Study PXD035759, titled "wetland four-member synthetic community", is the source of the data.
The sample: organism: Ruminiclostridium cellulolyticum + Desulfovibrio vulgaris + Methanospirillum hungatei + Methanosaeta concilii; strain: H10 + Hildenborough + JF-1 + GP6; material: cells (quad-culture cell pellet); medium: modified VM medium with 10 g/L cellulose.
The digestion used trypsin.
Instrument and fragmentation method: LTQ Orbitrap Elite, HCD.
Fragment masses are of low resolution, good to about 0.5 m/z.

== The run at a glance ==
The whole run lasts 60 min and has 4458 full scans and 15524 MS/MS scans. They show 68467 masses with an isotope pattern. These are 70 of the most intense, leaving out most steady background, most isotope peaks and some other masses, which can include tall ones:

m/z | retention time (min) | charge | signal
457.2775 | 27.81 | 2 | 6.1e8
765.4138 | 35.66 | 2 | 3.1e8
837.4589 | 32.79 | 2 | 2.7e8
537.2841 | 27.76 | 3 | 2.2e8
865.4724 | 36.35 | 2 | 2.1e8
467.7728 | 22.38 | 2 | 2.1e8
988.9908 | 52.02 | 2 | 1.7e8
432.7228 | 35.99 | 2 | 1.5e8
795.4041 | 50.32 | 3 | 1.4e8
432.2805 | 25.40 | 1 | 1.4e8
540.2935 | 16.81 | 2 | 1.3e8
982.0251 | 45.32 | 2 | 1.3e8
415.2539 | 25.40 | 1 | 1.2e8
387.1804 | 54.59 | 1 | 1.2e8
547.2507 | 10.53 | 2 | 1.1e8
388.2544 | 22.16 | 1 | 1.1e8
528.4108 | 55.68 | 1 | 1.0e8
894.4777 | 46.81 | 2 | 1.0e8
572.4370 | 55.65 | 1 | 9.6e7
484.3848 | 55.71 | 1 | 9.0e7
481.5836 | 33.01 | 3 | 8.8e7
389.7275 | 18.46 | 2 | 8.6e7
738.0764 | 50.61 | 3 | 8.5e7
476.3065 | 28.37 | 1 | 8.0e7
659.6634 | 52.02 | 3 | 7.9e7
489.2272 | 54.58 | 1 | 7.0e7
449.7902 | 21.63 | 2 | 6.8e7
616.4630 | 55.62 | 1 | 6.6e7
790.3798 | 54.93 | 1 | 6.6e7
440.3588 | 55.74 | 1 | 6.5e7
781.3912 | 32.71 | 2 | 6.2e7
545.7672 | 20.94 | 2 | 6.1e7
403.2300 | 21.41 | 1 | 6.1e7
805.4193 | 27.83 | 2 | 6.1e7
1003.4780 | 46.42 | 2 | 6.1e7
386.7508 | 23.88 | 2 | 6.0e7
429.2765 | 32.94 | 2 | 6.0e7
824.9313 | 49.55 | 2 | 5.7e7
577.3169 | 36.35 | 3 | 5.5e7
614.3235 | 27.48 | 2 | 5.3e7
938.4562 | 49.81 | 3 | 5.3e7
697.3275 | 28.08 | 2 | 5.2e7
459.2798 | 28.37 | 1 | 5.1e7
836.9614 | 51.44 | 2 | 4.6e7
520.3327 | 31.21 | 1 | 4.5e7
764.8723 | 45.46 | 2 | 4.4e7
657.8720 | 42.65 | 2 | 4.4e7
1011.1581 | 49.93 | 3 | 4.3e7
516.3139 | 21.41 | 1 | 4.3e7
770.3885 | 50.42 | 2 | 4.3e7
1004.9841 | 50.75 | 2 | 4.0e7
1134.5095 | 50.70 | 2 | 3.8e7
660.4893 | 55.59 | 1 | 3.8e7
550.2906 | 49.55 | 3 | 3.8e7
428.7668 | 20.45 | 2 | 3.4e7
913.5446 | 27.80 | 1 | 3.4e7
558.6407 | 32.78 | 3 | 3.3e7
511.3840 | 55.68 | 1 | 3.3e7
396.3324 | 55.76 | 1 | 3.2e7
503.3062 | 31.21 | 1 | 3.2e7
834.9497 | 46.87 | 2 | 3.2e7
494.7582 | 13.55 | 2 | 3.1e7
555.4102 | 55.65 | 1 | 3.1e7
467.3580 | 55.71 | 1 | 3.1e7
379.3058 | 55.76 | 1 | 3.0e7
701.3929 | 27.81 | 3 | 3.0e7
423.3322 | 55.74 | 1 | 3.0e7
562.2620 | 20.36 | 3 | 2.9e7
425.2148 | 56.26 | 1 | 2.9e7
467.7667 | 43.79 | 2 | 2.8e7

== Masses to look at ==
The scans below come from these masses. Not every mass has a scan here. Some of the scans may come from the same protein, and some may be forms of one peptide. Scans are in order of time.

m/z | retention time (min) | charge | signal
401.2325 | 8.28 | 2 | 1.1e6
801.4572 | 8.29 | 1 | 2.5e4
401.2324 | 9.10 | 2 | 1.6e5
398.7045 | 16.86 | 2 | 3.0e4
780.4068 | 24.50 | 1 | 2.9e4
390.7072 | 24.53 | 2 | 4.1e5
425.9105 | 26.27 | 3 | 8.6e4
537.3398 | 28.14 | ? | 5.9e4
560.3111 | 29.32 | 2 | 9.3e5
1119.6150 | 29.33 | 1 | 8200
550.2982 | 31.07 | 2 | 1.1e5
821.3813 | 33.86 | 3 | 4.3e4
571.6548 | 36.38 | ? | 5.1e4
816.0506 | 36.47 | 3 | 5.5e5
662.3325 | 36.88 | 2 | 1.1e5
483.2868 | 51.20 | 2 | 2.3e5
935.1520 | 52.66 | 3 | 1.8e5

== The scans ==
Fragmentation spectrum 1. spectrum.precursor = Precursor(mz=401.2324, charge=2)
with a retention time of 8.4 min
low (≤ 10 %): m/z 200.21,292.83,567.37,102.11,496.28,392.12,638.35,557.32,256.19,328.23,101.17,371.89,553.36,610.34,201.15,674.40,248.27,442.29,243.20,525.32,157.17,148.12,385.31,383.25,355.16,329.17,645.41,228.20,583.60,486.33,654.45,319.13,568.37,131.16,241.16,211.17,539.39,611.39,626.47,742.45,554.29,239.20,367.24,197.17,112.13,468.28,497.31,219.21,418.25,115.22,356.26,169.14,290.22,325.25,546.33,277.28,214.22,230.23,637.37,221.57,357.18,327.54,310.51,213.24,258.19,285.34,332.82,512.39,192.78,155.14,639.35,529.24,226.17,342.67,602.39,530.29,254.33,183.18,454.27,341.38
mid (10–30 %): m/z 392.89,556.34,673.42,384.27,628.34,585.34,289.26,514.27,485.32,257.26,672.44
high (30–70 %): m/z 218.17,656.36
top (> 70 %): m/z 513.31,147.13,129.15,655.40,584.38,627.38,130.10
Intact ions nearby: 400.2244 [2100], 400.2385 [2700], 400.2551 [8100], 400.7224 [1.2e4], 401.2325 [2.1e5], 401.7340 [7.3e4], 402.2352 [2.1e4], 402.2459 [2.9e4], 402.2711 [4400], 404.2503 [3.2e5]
Sequence: RVQEAAK 99%
Protein: ABC transporter related (Ccel_2909, B8I8A3)
Explained peaks: {"b4": 513.31, "y1": 147.13, "a1": 129.15, "b6": 655.40, "b5": 584.38, "y2": 218.17, "b6 13C": 656.36, "a5": 556.34, "b3": 384.27, "b5 13C": 585.34, "y3": 289.26, "b4 13C": 514.27, "a4": 485.32, "b4++": 257.26, "y2-H2O": 200.21, "b5++": 292.83, "b5-NH3": 567.37, "b4-NH3": 496.28, "b6-NH3": 638.35, "b2": 256.19, "b3 13C": 385.31, "y6": 645.41, "a2": 228.20, "b5-NH3 13C": 568.37, "b2-NH3": 239.20, "b3-NH3": 367.24, "b4-NH3 13C": 497.31, "y4": 418.25, "y5": 546.33, "b6-H2O": 637.37, "b6-NH3 13C": 639.35}

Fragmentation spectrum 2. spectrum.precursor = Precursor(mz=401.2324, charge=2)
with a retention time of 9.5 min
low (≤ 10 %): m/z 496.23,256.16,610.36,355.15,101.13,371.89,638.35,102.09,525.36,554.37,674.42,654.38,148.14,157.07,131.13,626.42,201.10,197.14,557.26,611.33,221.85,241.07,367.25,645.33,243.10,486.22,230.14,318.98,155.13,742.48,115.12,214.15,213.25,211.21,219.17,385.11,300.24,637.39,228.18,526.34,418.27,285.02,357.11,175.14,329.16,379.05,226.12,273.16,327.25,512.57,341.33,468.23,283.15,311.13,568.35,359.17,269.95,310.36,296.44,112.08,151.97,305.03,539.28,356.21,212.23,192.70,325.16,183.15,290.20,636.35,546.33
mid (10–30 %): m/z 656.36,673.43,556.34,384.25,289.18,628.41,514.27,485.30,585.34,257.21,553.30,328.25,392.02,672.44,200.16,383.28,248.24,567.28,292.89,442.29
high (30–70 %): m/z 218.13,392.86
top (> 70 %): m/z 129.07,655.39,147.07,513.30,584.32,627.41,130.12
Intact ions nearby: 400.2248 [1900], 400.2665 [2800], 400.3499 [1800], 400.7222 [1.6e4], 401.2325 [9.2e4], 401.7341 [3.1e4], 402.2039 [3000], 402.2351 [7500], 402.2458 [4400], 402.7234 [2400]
Same precursor as scan 1. The peaks in common include scan 1's b5++, b6, y1, y2, y3, y4, y5 and y6.
Sequence: RVQEAAK 99%
Protein: ABC transporter related (Ccel_2909, B8I8A3)
Explained peaks: {"a1": 129.07, "b6": 655.39, "y1": 147.07, "b4": 513.30, "b5": 584.32, "y2": 218.13, "b6 13C": 656.36, "a5": 556.34, "b3": 384.25, "y3": 289.18, "b4 13C": 514.27, "a4": 485.30, "b5 13C": 585.34, "b4++": 257.21, "b6++": 328.25, "y2-H2O": 200.16, "b5-NH3": 567.28, "b5++": 292.89, "b4-NH3": 496.23, "b2": 256.16, "b6-NH3": 638.35, "b3-NH3": 367.25, "y6": 645.33, "b3 13C": 385.11, "b6-H2O": 637.39, "a2": 228.18, "y4": 418.27, "b5-NH3 13C": 568.35, "y5": 546.33}

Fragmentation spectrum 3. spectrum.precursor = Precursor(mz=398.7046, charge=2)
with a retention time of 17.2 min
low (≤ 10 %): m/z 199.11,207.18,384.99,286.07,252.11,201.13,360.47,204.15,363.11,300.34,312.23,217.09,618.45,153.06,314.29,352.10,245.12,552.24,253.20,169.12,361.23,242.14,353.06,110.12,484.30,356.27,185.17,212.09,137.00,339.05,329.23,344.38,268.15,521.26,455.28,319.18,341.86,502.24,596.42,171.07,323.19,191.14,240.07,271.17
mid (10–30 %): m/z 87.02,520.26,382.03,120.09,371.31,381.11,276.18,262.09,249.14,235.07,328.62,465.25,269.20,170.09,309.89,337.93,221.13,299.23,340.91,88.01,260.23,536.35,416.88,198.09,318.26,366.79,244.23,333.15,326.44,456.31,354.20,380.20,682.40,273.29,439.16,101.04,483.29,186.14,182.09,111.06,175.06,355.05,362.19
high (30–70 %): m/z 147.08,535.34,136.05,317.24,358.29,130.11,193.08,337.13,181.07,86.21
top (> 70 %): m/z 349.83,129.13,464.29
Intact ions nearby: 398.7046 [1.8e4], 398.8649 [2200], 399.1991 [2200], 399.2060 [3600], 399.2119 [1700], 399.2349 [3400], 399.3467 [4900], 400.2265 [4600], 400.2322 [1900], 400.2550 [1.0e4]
Sequence: NM(+15.99)AFGLK 99%
Protein: ABC transporter related (Ccel_2909, B8I8A3)
Explained peaks: {"y1-H2O": 129.13, "y4": 464.29, "y1": 147.08, "y5": 535.34, "y3": 317.24, "Imm-L/I": 86.21, "Imm-F": 120.09, "b2": 262.09, "y4 13C": 465.25, "y3-H2O": 299.23, "y2": 260.23, "y5 13C": 536.35, "b3": 333.15, "y6": 682.40, "y2-H2O": 242.14, "y5++": 268.15}

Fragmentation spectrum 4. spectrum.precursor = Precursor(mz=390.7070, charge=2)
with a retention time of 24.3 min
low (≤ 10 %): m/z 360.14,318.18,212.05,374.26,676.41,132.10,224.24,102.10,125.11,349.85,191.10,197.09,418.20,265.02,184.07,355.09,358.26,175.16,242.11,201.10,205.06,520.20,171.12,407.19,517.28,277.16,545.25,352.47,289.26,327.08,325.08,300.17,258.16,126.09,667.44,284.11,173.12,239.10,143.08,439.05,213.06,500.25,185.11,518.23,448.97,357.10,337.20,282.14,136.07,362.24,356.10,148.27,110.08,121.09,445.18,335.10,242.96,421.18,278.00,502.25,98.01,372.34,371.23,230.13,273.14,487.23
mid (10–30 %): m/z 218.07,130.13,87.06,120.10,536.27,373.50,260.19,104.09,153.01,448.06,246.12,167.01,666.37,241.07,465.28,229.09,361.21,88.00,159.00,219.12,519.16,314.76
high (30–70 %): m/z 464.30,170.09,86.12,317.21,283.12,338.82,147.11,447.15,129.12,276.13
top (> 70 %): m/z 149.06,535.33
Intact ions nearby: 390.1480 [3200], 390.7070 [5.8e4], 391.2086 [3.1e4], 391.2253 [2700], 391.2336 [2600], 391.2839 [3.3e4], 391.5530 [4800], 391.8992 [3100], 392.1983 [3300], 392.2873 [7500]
Relative to scan 3, the neutral mass is about 16.00 Da lighter. Shared peaks include that scan's y1, y2, y3, y4 and y5. Moved by the same mass: that scan's b2 to 246.12, y6 to 666.37.
Sequence: NMAFGLK 99%
Protein: ABC transporter related (Ccel_2909, B8I8A3)
Explained peaks: {"y5": 535.33, "y4": 464.30, "Imm-L/I": 86.12, "y3": 317.21, "y1": 147.11, "b4-NH3": 447.15, "y1-H2O": 129.12, "a2": 218.07, "Imm-F": 120.10, "y5 13C": 536.27, "y2": 260.19, "Imm-M": 104.09, "b4-NH3 13C": 448.06, "b2": 246.12, "y6": 666.37, "y4 13C": 465.28, "b2-NH3": 229.09, "y6 13C": 667.44}

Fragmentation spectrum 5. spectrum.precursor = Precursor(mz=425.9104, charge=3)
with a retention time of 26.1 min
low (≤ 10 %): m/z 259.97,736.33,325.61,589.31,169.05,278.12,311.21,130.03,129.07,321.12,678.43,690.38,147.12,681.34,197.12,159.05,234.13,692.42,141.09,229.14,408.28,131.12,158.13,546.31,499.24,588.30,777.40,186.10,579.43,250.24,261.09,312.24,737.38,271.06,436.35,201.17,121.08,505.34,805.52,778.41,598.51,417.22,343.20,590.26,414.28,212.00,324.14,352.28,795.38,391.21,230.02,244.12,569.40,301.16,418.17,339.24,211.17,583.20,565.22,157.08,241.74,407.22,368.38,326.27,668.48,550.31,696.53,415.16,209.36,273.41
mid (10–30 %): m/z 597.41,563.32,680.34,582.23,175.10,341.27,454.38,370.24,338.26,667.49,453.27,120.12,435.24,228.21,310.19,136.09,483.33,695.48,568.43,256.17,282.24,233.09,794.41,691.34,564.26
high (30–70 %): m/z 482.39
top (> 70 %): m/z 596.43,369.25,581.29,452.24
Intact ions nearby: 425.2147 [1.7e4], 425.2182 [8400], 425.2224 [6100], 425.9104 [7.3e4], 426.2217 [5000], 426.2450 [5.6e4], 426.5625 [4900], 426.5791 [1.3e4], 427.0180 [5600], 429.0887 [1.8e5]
Sequence: RVILNVENYR 99%
Protein: RNA-binding protein KhpB (khpB, B8I2B1)
Explained peaks: {"b5": 596.43, "b3": 369.25, "y4": 581.29, "y3": 452.24, "b4": 482.39, "b5 13C": 597.41, "y4-H2O": 563.32, "y5": 680.34, "y4 13C": 582.23, "y1": 175.10, "y7++ or a4": 454.38, "b3 13C": 370.24, "y2": 338.26, "y3 13C": 453.27, "y3-NH3": 435.24, "a2": 228.21, "Imm-Y": 136.09, "b4 13C": 483.33, "b6": 695.48, "b2": 256.17, "y6": 794.41, "y5 13C": 681.34, "y3-NH3 13C": 436.35, "b3-NH3": 352.28, "y6 13C": 795.38, "b6 13C": 696.53}

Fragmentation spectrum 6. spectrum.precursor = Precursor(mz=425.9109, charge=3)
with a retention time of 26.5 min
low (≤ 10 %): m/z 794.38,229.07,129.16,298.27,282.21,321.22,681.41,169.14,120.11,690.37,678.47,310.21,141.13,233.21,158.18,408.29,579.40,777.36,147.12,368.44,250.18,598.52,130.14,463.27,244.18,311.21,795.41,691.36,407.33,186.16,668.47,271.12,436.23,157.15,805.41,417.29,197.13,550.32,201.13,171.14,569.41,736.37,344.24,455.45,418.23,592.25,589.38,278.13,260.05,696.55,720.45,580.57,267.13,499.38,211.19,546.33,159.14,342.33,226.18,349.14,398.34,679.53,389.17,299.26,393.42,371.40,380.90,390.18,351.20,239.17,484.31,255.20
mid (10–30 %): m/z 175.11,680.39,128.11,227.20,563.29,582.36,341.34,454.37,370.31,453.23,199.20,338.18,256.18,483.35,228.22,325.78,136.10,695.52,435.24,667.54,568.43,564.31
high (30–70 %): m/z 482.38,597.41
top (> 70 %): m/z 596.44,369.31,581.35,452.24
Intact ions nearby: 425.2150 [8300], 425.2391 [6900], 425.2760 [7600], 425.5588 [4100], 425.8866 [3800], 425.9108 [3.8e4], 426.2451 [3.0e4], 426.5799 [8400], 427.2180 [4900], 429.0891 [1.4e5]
The same precursor as scan 5 and at about the same time. Recurring here: that scan's b5, b6, y1, y2, y3, y4, y5 and y6.
Sequence: RVILNVENYR 99%
Protein: RNA-binding protein KhpB (khpB, B8I2B1)
Explained peaks: {"b5": 596.44, "b3": 369.31, "y4": 581.35, "y3": 452.24, "b4": 482.38, "b5 13C": 597.41, "y1": 175.11, "y5": 680.39, "y4-H2O": 563.29, "y4 13C": 582.36, "a3": 341.34, "y7++ or a4": 454.37, "b3 13C": 370.31, "y3 13C": 453.23, "y2": 338.18, "b2": 256.18, "b4 13C": 483.35, "Imm-Y": 136.10, "b6": 695.52, "y3-NH3": 435.24, "y6": 794.38, "y2-NH3": 321.22, "y5 13C": 681.41, "y6 13C": 795.41, "y3-NH3 13C": 436.23, "b6 13C": 696.55}

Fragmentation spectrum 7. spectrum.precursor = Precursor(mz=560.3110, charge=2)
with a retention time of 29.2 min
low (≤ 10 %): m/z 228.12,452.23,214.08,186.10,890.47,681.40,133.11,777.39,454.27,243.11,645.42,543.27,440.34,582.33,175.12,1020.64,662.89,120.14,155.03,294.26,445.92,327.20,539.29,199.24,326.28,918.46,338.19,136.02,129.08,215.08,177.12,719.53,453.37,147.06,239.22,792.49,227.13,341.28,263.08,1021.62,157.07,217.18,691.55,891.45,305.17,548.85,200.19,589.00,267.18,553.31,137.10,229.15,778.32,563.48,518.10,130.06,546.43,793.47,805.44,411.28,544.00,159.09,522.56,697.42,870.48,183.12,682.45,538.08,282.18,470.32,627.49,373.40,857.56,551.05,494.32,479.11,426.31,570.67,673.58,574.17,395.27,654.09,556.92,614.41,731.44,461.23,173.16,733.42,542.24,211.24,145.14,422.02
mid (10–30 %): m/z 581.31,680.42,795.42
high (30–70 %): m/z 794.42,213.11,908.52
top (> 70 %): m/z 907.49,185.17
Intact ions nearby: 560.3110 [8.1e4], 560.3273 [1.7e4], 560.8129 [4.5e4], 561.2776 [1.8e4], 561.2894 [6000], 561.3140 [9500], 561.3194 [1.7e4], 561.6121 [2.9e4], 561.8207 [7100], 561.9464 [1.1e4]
Against scan 5, this peptide measures about 156.10 Da lighter. Shared peaks include that scan's y1, y2, y3, y4, y5 and y6. Moved by the same mass: scan 5's b3 to 213.11 (b2 here), b4 to 326.28 (b3 here), b5 to 440.34 (b4 here).
Sequence: VILNVENYR 99%
Protein: RNA-binding protein KhpB (khpB, B8I2B1)
Explained peaks: {"y7": 907.49, "a2": 185.17, "y6": 794.42, "b2": 213.11, "y7 13C": 908.52, "y4": 581.31, "y5": 680.42, "y6 13C": 795.42, "y3": 452.23, "y7-NH3": 890.47, "y5 13C": 681.40, "y6-NH3": 777.39, "b4": 440.34, "y4 13C": 582.33, "y1": 175.12, "y8": 1020.64, "b3": 326.28, "y2": 338.19, "Imm-Y": 136.02, "y3 13C": 453.37, "y8 13C": 1021.62, "y7-NH3 13C": 891.45, "y6-NH3 13C": 778.32}

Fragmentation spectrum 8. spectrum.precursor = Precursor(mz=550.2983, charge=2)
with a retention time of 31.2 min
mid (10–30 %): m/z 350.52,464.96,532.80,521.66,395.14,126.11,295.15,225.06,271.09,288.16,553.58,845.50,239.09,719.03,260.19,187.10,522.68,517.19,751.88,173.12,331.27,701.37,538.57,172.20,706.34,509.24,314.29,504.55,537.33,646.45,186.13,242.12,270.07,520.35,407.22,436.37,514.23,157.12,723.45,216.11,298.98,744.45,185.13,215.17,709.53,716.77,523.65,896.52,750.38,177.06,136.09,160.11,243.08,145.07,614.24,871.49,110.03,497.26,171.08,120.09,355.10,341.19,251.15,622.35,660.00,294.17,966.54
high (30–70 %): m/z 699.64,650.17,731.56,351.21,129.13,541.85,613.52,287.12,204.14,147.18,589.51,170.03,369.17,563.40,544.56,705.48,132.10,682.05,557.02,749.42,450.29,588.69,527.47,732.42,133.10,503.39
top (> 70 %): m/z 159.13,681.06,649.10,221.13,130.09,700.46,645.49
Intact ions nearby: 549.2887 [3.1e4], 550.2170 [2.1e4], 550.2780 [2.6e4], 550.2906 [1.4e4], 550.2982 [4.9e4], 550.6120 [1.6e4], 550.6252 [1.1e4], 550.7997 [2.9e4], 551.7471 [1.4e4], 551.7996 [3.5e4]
Sequence: GNDLHLVFGK 99%
Protein: ABC transporter related (Ccel_2909, B8I8A3)
Explained peaks: {"y6": 700.46, "y3": 351.21, "y1-H2O": 129.13, "b3": 287.12, "y2": 204.14, "y1": 147.18, "y5": 563.40, "b7": 749.42, "y4": 450.29, "y8++": 464.96, "y2-NH3": 187.10, "y6 13C": 701.37, "b2": 172.20, "b5": 537.33, "y2-H2O": 186.13, "b3-NH3": 270.07, "b8": 896.52, "b7 13C": 750.38, "Imm-H": 110.03, "Imm-F": 120.09}

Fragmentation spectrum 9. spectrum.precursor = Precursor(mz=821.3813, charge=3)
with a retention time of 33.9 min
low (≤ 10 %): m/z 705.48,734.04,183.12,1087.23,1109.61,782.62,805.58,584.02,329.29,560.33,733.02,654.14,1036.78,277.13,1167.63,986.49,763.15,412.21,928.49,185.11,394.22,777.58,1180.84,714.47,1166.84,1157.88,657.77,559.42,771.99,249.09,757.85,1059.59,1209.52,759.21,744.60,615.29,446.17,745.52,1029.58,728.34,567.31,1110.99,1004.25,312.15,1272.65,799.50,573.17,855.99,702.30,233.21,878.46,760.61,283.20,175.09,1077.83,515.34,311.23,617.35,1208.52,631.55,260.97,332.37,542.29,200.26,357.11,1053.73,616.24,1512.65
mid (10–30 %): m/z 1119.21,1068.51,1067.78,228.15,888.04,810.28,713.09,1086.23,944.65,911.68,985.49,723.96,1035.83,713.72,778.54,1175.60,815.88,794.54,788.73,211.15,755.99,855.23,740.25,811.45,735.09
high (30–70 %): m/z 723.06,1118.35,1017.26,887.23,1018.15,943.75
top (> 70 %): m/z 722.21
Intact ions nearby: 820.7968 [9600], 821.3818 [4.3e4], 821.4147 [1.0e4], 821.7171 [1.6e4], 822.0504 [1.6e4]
Sequence: LNTTFIYVTHDQTEAM(+15.99)TM(+15.99)GTR 99%
Protein: ABC transporter related (Ccel_2909, B8I8A3)
Explained peaks: {"y19++": 1118.35, "y17++": 1017.26, "y15++": 887.23, "y16++": 943.75, "y18++": 1067.78, "b2": 228.15, "b2-NH3": 211.15, "y13++": 755.99, "y12++": 705.48, "y14++": 805.58, "b3": 329.29, "b5-NH3": 560.33, "b4-H2O": 412.21, "y8": 928.49, "y9": 1029.58, "y6": 728.34, "b3-NH3": 312.15, "y11": 1272.65, "y7": 799.50, "y1": 175.09, "y9++": 515.34, "b3-H2O": 311.23, "a2": 200.26, "b9": 1053.73}

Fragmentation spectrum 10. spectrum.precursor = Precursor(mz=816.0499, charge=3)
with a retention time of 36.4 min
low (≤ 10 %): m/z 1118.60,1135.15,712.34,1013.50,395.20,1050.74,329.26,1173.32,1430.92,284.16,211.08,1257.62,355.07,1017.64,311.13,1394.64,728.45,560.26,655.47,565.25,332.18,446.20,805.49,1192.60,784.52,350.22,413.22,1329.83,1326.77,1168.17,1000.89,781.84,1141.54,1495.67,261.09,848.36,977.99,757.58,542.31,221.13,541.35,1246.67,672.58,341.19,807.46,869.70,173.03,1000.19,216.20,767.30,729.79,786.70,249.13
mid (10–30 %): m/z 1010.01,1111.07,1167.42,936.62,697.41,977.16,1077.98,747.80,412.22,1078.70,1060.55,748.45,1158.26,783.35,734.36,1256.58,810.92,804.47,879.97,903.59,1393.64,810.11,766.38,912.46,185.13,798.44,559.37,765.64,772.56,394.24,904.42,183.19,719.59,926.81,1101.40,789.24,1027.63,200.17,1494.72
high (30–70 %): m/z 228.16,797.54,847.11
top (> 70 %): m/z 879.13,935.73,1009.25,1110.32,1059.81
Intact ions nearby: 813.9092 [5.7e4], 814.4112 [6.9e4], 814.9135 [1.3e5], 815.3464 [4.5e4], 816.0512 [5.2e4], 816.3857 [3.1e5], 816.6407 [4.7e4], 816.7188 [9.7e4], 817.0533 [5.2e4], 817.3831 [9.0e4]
Compared with scan 9, this peptide measures about 15.99 Da lighter. The peaks in common include that scan's b2 and b3. Moved by the same mass: scan 9's y6 to 712.34, y7 to 783.35, y8 to 912.46, y9 to 1013.50, y11 to 1256.58.
Sequence: LNTTFIYVTHDQTEAM(+15.99)TMGTR 95%; or LNTTFIYVTHDQTEAMTM(+15.99)GTR 5%
Protein: ABC transporter related (Ccel_2909, B8I8A3)
Explained peaks (top candidate): {"y15++": 879.13, "y16++": 935.73, "y17++": 1009.25, "y19++": 1110.32, "y18++": 1059.81, "b2": 228.16, "y14++": 797.54, "y20++": 1167.42, "y12++": 697.41, "y13++": 747.80, "b4-H2O": 412.22, "y20-H2O++": 1158.26, "y7": 783.35, "y11": 1256.58, "y12": 1393.64, "precursor-H2O+++": 810.11, "y7-NH3": 766.38, "y8": 912.46, "b5-H2O": 559.37, "a2": 200.17, "y13": 1494.72, "y6": 712.34, "y9": 1013.50, "b3": 329.26, "b2-NH3": 211.08, "y11 13C": 1257.62, "b3-H2O": 311.13, "y12 13C": 1394.64, "y5": 565.25, "y4-H2O": 446.20, "y7 13C": 784.52, "y10": 1141.54, "y13 13C": 1495.67, "y7-NH3 13C": 767.30}

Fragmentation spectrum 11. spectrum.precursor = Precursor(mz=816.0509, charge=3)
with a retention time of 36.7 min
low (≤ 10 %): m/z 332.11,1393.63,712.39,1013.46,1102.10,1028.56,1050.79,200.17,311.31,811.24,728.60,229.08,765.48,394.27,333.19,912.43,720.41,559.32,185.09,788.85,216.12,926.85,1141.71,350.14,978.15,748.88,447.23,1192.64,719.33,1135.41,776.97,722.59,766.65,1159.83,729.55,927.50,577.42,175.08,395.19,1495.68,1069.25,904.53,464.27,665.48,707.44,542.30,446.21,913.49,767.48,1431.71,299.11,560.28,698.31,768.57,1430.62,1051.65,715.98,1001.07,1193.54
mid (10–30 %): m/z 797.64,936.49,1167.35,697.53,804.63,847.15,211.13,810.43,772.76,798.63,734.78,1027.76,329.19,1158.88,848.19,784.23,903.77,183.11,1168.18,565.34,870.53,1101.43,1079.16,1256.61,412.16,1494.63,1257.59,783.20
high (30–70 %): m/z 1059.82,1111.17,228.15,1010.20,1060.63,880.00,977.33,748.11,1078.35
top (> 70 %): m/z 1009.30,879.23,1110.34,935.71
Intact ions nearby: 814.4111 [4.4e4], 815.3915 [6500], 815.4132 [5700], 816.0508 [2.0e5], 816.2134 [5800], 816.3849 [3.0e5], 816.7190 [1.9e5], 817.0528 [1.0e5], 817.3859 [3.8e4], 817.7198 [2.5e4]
Same precursor as scan 10 and at about the same time. Recurring here: scan 10's y13++, y14++, y15++, y16++, y17++, y18++, y19++ and y20++.
Sequence: LNTTFIYVTHDQTEAM(+15.99)TMGTR 99%
Protein: ABC transporter related (Ccel_2909, B8I8A3)
Explained peaks: {"y17++": 1009.30, "y15++": 879.23, "y19++": 1110.34, "y16++": 935.71, "y18++": 1059.82, "b2": 228.15, "y13++": 748.11, "y14++": 797.64, "y20++": 1167.35, "y12++": 697.53, "b2-NH3": 211.13, "precursor-H2O+++": 810.43, "b3": 329.19, "y5": 565.34, "y11": 1256.61, "b4-H2O": 412.16, "y13": 1494.63, "y11 13C": 1257.59, "y7": 783.20, "y12": 1393.63, "y6": 712.39, "y9": 1013.46, "a2": 200.17, "b3-H2O": 311.31, "y7-H2O": 765.48, "y8": 912.43, "b5-H2O": 559.32, "y4-NH3": 447.23, "b5": 577.42, "y1": 175.08, "y13 13C": 1495.68, "y4": 464.27, "y4-H2O": 446.21, "y8 13C": 913.49}

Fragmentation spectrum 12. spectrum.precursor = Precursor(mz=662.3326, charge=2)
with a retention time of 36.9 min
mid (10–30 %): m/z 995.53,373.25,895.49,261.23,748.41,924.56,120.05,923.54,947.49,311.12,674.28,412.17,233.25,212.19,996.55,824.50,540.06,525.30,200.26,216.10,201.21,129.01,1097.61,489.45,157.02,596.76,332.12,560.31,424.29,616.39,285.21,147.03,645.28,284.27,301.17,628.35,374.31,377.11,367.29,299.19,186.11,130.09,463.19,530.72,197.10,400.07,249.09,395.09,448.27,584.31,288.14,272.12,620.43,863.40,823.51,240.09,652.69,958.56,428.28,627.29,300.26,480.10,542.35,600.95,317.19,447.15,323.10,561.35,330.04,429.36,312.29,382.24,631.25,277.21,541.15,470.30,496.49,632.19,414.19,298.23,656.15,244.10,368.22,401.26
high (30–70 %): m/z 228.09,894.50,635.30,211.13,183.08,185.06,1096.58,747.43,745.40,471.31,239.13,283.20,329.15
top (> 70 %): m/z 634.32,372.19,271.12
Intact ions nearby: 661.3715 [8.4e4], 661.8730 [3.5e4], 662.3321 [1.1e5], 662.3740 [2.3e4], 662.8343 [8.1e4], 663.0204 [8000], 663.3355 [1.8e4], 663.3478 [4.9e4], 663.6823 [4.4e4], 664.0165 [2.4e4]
Compared with scan 10, this peptide measures about 1122.48 Da lighter. Recurring here: scan 10's b2 and b3. Moved by the same mass: scan 10's y12 to 271.12 (y2 here), y13 to 372.19 (y3 here).
Sequence: LNTTFIYVTHD 99%
Protein: ABC transporter related (Ccel_2909, B8I8A3)
Explained peaks: {"y5": 634.32, "y3": 372.19, "y2": 271.12, "b2": 228.09, "y7": 894.50, "y5 13C": 635.30, "b2-NH3": 211.13, "y9": 1096.58, "y6": 747.43, "y4": 471.31, "b3": 329.15, "y8": 995.53, "y3 13C": 373.25, "y7 13C": 895.49, "y6 13C": 748.41, "Imm-F": 120.05, "b3-H2O": 311.12, "b4-H2O": 412.17, "y8 13C": 996.55, "a2": 200.26, "y9 13C": 1097.61, "b5-NH3": 560.31, "a3": 301.17}

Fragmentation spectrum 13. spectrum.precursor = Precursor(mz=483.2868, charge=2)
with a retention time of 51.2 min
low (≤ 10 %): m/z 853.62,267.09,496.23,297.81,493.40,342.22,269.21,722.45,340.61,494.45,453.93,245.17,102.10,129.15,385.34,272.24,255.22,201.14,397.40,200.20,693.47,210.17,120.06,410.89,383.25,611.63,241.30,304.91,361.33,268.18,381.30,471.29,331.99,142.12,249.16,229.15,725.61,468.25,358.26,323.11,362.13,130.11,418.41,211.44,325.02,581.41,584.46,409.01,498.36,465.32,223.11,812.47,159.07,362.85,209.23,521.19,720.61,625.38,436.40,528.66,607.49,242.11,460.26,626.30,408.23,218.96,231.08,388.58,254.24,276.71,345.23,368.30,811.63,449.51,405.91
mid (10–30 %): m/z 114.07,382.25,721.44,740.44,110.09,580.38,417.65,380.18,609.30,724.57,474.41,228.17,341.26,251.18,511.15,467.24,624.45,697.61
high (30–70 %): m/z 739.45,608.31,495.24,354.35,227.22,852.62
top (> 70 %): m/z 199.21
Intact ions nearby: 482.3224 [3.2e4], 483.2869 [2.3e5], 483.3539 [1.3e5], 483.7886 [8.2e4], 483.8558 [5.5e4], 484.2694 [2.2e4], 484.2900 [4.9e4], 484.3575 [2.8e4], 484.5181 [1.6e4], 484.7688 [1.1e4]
Sequence: ILDIEHLL 99%
Protein: ABC transporter related (Ccel_2909, B8I8A3)
Explained peaks: {"a2": 199.21, "y6": 739.45, "b2": 227.22, "y7": 852.62, "y1-H2O": 114.07, "y3": 382.25, "b6": 721.44, "y6 13C": 740.44, "Imm-H": 110.09, "precursor-H2O++": 474.41, "y5": 624.45, "y7 13C": 853.62, "y4-H2O": 493.40, "b3": 342.22, "b6 13C": 722.45, "y2": 245.17, "y3 13C": 383.25, "b5": 584.46, "b2-H2O": 209.23, "y5 13C": 625.38}

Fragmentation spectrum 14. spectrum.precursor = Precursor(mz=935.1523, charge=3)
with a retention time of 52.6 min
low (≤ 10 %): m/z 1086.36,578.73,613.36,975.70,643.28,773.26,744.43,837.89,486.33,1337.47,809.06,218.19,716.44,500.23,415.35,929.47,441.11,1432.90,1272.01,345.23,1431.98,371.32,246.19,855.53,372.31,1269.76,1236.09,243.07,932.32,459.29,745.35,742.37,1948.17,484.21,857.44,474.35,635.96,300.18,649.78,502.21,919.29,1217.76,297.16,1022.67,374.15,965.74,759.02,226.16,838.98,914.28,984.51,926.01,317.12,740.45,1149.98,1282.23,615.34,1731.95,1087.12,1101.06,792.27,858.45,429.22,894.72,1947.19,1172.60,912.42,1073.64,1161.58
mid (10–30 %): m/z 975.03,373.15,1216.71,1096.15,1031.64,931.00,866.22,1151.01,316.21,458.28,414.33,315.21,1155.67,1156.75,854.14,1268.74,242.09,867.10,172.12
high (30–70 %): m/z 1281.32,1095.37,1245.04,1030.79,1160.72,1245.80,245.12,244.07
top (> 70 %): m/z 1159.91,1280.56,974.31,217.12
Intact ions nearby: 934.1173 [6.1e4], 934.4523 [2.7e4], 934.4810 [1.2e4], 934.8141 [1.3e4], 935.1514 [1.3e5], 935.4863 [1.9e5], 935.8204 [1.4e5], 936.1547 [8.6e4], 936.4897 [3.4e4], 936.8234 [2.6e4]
Sequence: MIAGLEEISEGELYIGDKLVNDVAPK 99%
Protein: ABC transporter related (Ccel_2909, B8I8A3)
Explained peaks: {"y21++": 1159.91, "b24++ or y24++": 1280.56, "y18++": 974.31, "a2": 217.12, "y20++": 1095.37, "b23++ or y23++": 1245.04, "y19++": 1030.79, "b2": 245.12, "y2": 244.07, "b18++": 975.03, "b4": 373.15, "y16++": 866.22, "y21-NH3++ or y21-H2O++": 1151.01, "b3": 316.21, "a5": 458.28, "y4": 414.33, "y3": 315.21, "y11": 1155.67, "y11 13C": 1156.75, "y12": 1268.74, "y20-H2O++": 1086.36, "y11++": 578.73, "y6": 643.28, "b7": 744.43, "b5": 486.33, "a4": 345.23, "y8": 855.53, "y12 13C": 1269.76, "y7": 742.37, "b8": 857.44, "y3-H2O": 297.16, "b4 13C": 374.15, "y2-H2O": 226.16, "b6": 615.34, "b10": 1073.64}

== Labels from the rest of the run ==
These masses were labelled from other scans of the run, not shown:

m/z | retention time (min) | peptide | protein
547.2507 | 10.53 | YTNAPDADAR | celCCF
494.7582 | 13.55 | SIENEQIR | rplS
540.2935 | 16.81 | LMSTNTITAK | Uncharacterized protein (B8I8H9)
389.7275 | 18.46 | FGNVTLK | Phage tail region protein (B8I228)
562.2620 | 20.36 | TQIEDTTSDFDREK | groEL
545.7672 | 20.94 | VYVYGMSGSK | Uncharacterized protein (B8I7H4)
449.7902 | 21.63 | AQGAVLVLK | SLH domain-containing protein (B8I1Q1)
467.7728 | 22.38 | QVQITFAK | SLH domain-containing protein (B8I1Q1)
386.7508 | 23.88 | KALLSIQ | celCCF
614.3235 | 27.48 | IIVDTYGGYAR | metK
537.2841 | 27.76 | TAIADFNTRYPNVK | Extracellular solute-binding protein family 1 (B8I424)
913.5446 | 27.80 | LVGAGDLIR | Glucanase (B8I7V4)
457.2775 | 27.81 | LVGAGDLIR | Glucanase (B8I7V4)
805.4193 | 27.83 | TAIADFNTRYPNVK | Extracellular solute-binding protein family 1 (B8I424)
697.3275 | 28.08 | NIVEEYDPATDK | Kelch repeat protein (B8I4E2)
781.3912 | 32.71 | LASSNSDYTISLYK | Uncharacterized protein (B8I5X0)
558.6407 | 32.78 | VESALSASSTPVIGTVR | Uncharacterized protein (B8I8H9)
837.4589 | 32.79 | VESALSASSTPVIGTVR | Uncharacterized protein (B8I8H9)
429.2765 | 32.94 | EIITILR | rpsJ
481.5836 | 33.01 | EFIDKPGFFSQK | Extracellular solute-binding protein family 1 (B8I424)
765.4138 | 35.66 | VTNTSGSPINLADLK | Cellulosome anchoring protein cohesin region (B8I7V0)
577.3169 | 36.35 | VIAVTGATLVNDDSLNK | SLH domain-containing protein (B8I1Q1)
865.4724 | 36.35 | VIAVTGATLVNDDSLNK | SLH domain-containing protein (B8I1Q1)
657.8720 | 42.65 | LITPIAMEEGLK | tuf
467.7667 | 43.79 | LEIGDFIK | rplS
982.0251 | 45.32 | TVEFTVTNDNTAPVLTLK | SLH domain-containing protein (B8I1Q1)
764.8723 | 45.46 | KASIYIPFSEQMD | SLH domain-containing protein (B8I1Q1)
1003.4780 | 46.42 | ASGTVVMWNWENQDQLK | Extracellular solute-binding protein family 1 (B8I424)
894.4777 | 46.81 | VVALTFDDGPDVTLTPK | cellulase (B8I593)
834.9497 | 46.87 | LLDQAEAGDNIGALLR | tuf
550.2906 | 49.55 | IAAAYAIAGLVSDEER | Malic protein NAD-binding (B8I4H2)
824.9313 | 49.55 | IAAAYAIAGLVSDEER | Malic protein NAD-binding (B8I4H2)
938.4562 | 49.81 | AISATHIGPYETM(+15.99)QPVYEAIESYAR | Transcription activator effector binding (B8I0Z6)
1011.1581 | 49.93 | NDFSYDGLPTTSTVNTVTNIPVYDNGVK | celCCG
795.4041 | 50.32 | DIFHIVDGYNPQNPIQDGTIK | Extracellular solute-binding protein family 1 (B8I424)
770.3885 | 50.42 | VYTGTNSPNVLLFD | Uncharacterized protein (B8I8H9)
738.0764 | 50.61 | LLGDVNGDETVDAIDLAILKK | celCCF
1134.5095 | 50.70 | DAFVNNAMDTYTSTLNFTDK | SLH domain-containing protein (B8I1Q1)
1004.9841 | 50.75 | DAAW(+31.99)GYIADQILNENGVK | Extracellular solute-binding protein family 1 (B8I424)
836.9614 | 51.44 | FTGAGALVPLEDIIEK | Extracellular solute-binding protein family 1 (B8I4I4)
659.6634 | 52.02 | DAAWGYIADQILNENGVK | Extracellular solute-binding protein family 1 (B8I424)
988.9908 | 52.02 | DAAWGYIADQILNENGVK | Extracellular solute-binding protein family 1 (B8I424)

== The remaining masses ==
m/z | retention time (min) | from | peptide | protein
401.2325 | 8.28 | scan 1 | RVQEAAK | ABC transporter related (B8I8A3)
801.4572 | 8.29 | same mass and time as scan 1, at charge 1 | RVQEAAK | ABC transporter related (B8I8A3)
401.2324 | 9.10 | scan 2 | RVQEAAK | ABC transporter related (B8I8A3)
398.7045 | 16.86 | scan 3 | NM(+15.99)AFGLK | ABC transporter related (B8I8A3)
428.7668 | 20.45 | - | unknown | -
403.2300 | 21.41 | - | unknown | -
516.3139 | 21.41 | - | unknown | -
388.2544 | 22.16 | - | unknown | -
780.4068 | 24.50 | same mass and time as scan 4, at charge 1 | NMAFGLK | ABC transporter related (B8I8A3)
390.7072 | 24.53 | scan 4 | NMAFGLK | ABC transporter related (B8I8A3)
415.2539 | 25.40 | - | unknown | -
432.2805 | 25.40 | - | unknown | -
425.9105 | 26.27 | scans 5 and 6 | RVILNVENYR | khpB
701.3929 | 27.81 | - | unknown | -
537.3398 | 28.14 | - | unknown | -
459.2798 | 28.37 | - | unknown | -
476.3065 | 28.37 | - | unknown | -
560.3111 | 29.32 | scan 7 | VILNVENYR | khpB
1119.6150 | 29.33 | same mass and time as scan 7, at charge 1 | VILNVENYR | khpB
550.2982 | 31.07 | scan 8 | GNDLHLVFGK | ABC transporter related (B8I8A3)
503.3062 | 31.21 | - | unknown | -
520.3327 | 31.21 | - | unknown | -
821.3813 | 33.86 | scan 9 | LNTTFIYVTHDQTEAM(+15.99)TM(+15.99)GTR | ABC transporter related (B8I8A3)
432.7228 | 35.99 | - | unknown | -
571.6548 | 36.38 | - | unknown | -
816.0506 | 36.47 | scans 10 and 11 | LNTTFIYVTHDQTEAM(+15.99)TMGTR | ABC transporter related (B8I8A3)
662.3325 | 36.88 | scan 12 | LNTTFIYVTHD | ABC transporter related (B8I8A3)
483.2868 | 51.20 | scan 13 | ILDIEHLL | ABC transporter related (B8I8A3)
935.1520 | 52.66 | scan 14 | MIAGLEEISEGELYIGDKLVNDVAPK | ABC transporter related (B8I8A3)
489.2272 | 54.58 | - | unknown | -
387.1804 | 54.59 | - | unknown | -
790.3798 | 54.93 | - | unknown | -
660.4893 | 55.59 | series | likely an ethoxylated polymer, one of a series with steps of C2H4O | -
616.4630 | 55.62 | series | likely an ethoxylated polymer, one of a series with steps of C2H4O | -
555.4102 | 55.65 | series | likely an ethoxylated polymer, one of a series with steps of C2H4O | -
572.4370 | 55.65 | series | likely an ethoxylated polymer, one of a series with steps of C2H4O | -
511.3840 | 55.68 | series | likely an ethoxylated polymer, one of a series with steps of C2H4O | -
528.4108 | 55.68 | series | likely an ethoxylated polymer, one of a series with steps of C2H4O | -
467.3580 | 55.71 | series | likely an ethoxylated polymer, one of a series with steps of C2H4O | -
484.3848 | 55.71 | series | likely an ethoxylated polymer, one of a series with steps of C2H4O | -
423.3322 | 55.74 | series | likely an ethoxylated polymer, one of a series with steps of C2H4O | -
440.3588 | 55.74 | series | likely an ethoxylated polymer, one of a series with steps of C2H4O | -
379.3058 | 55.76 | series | likely an ethoxylated polymer, one of a series with steps of C2H4O | -
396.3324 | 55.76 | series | likely an ethoxylated polymer, one of a series with steps of C2H4O | -
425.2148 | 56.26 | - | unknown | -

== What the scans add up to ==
- Scans 1, 2, 3, 4, 8, 9, 10, 11, 12, 13 and 14: 7 peptides of ABC transporter related (Ccel_2909, B8I8A3). These scans cover residues 49-74, 96-102, 114-128, 184-204 and 251-260 of its 372 residues.
- Scans 5, 6 and 7: 2 peptides of RNA-binding protein KhpB (khpB, B8I2B1). These scans cover residues 135-144 of its 210 residues.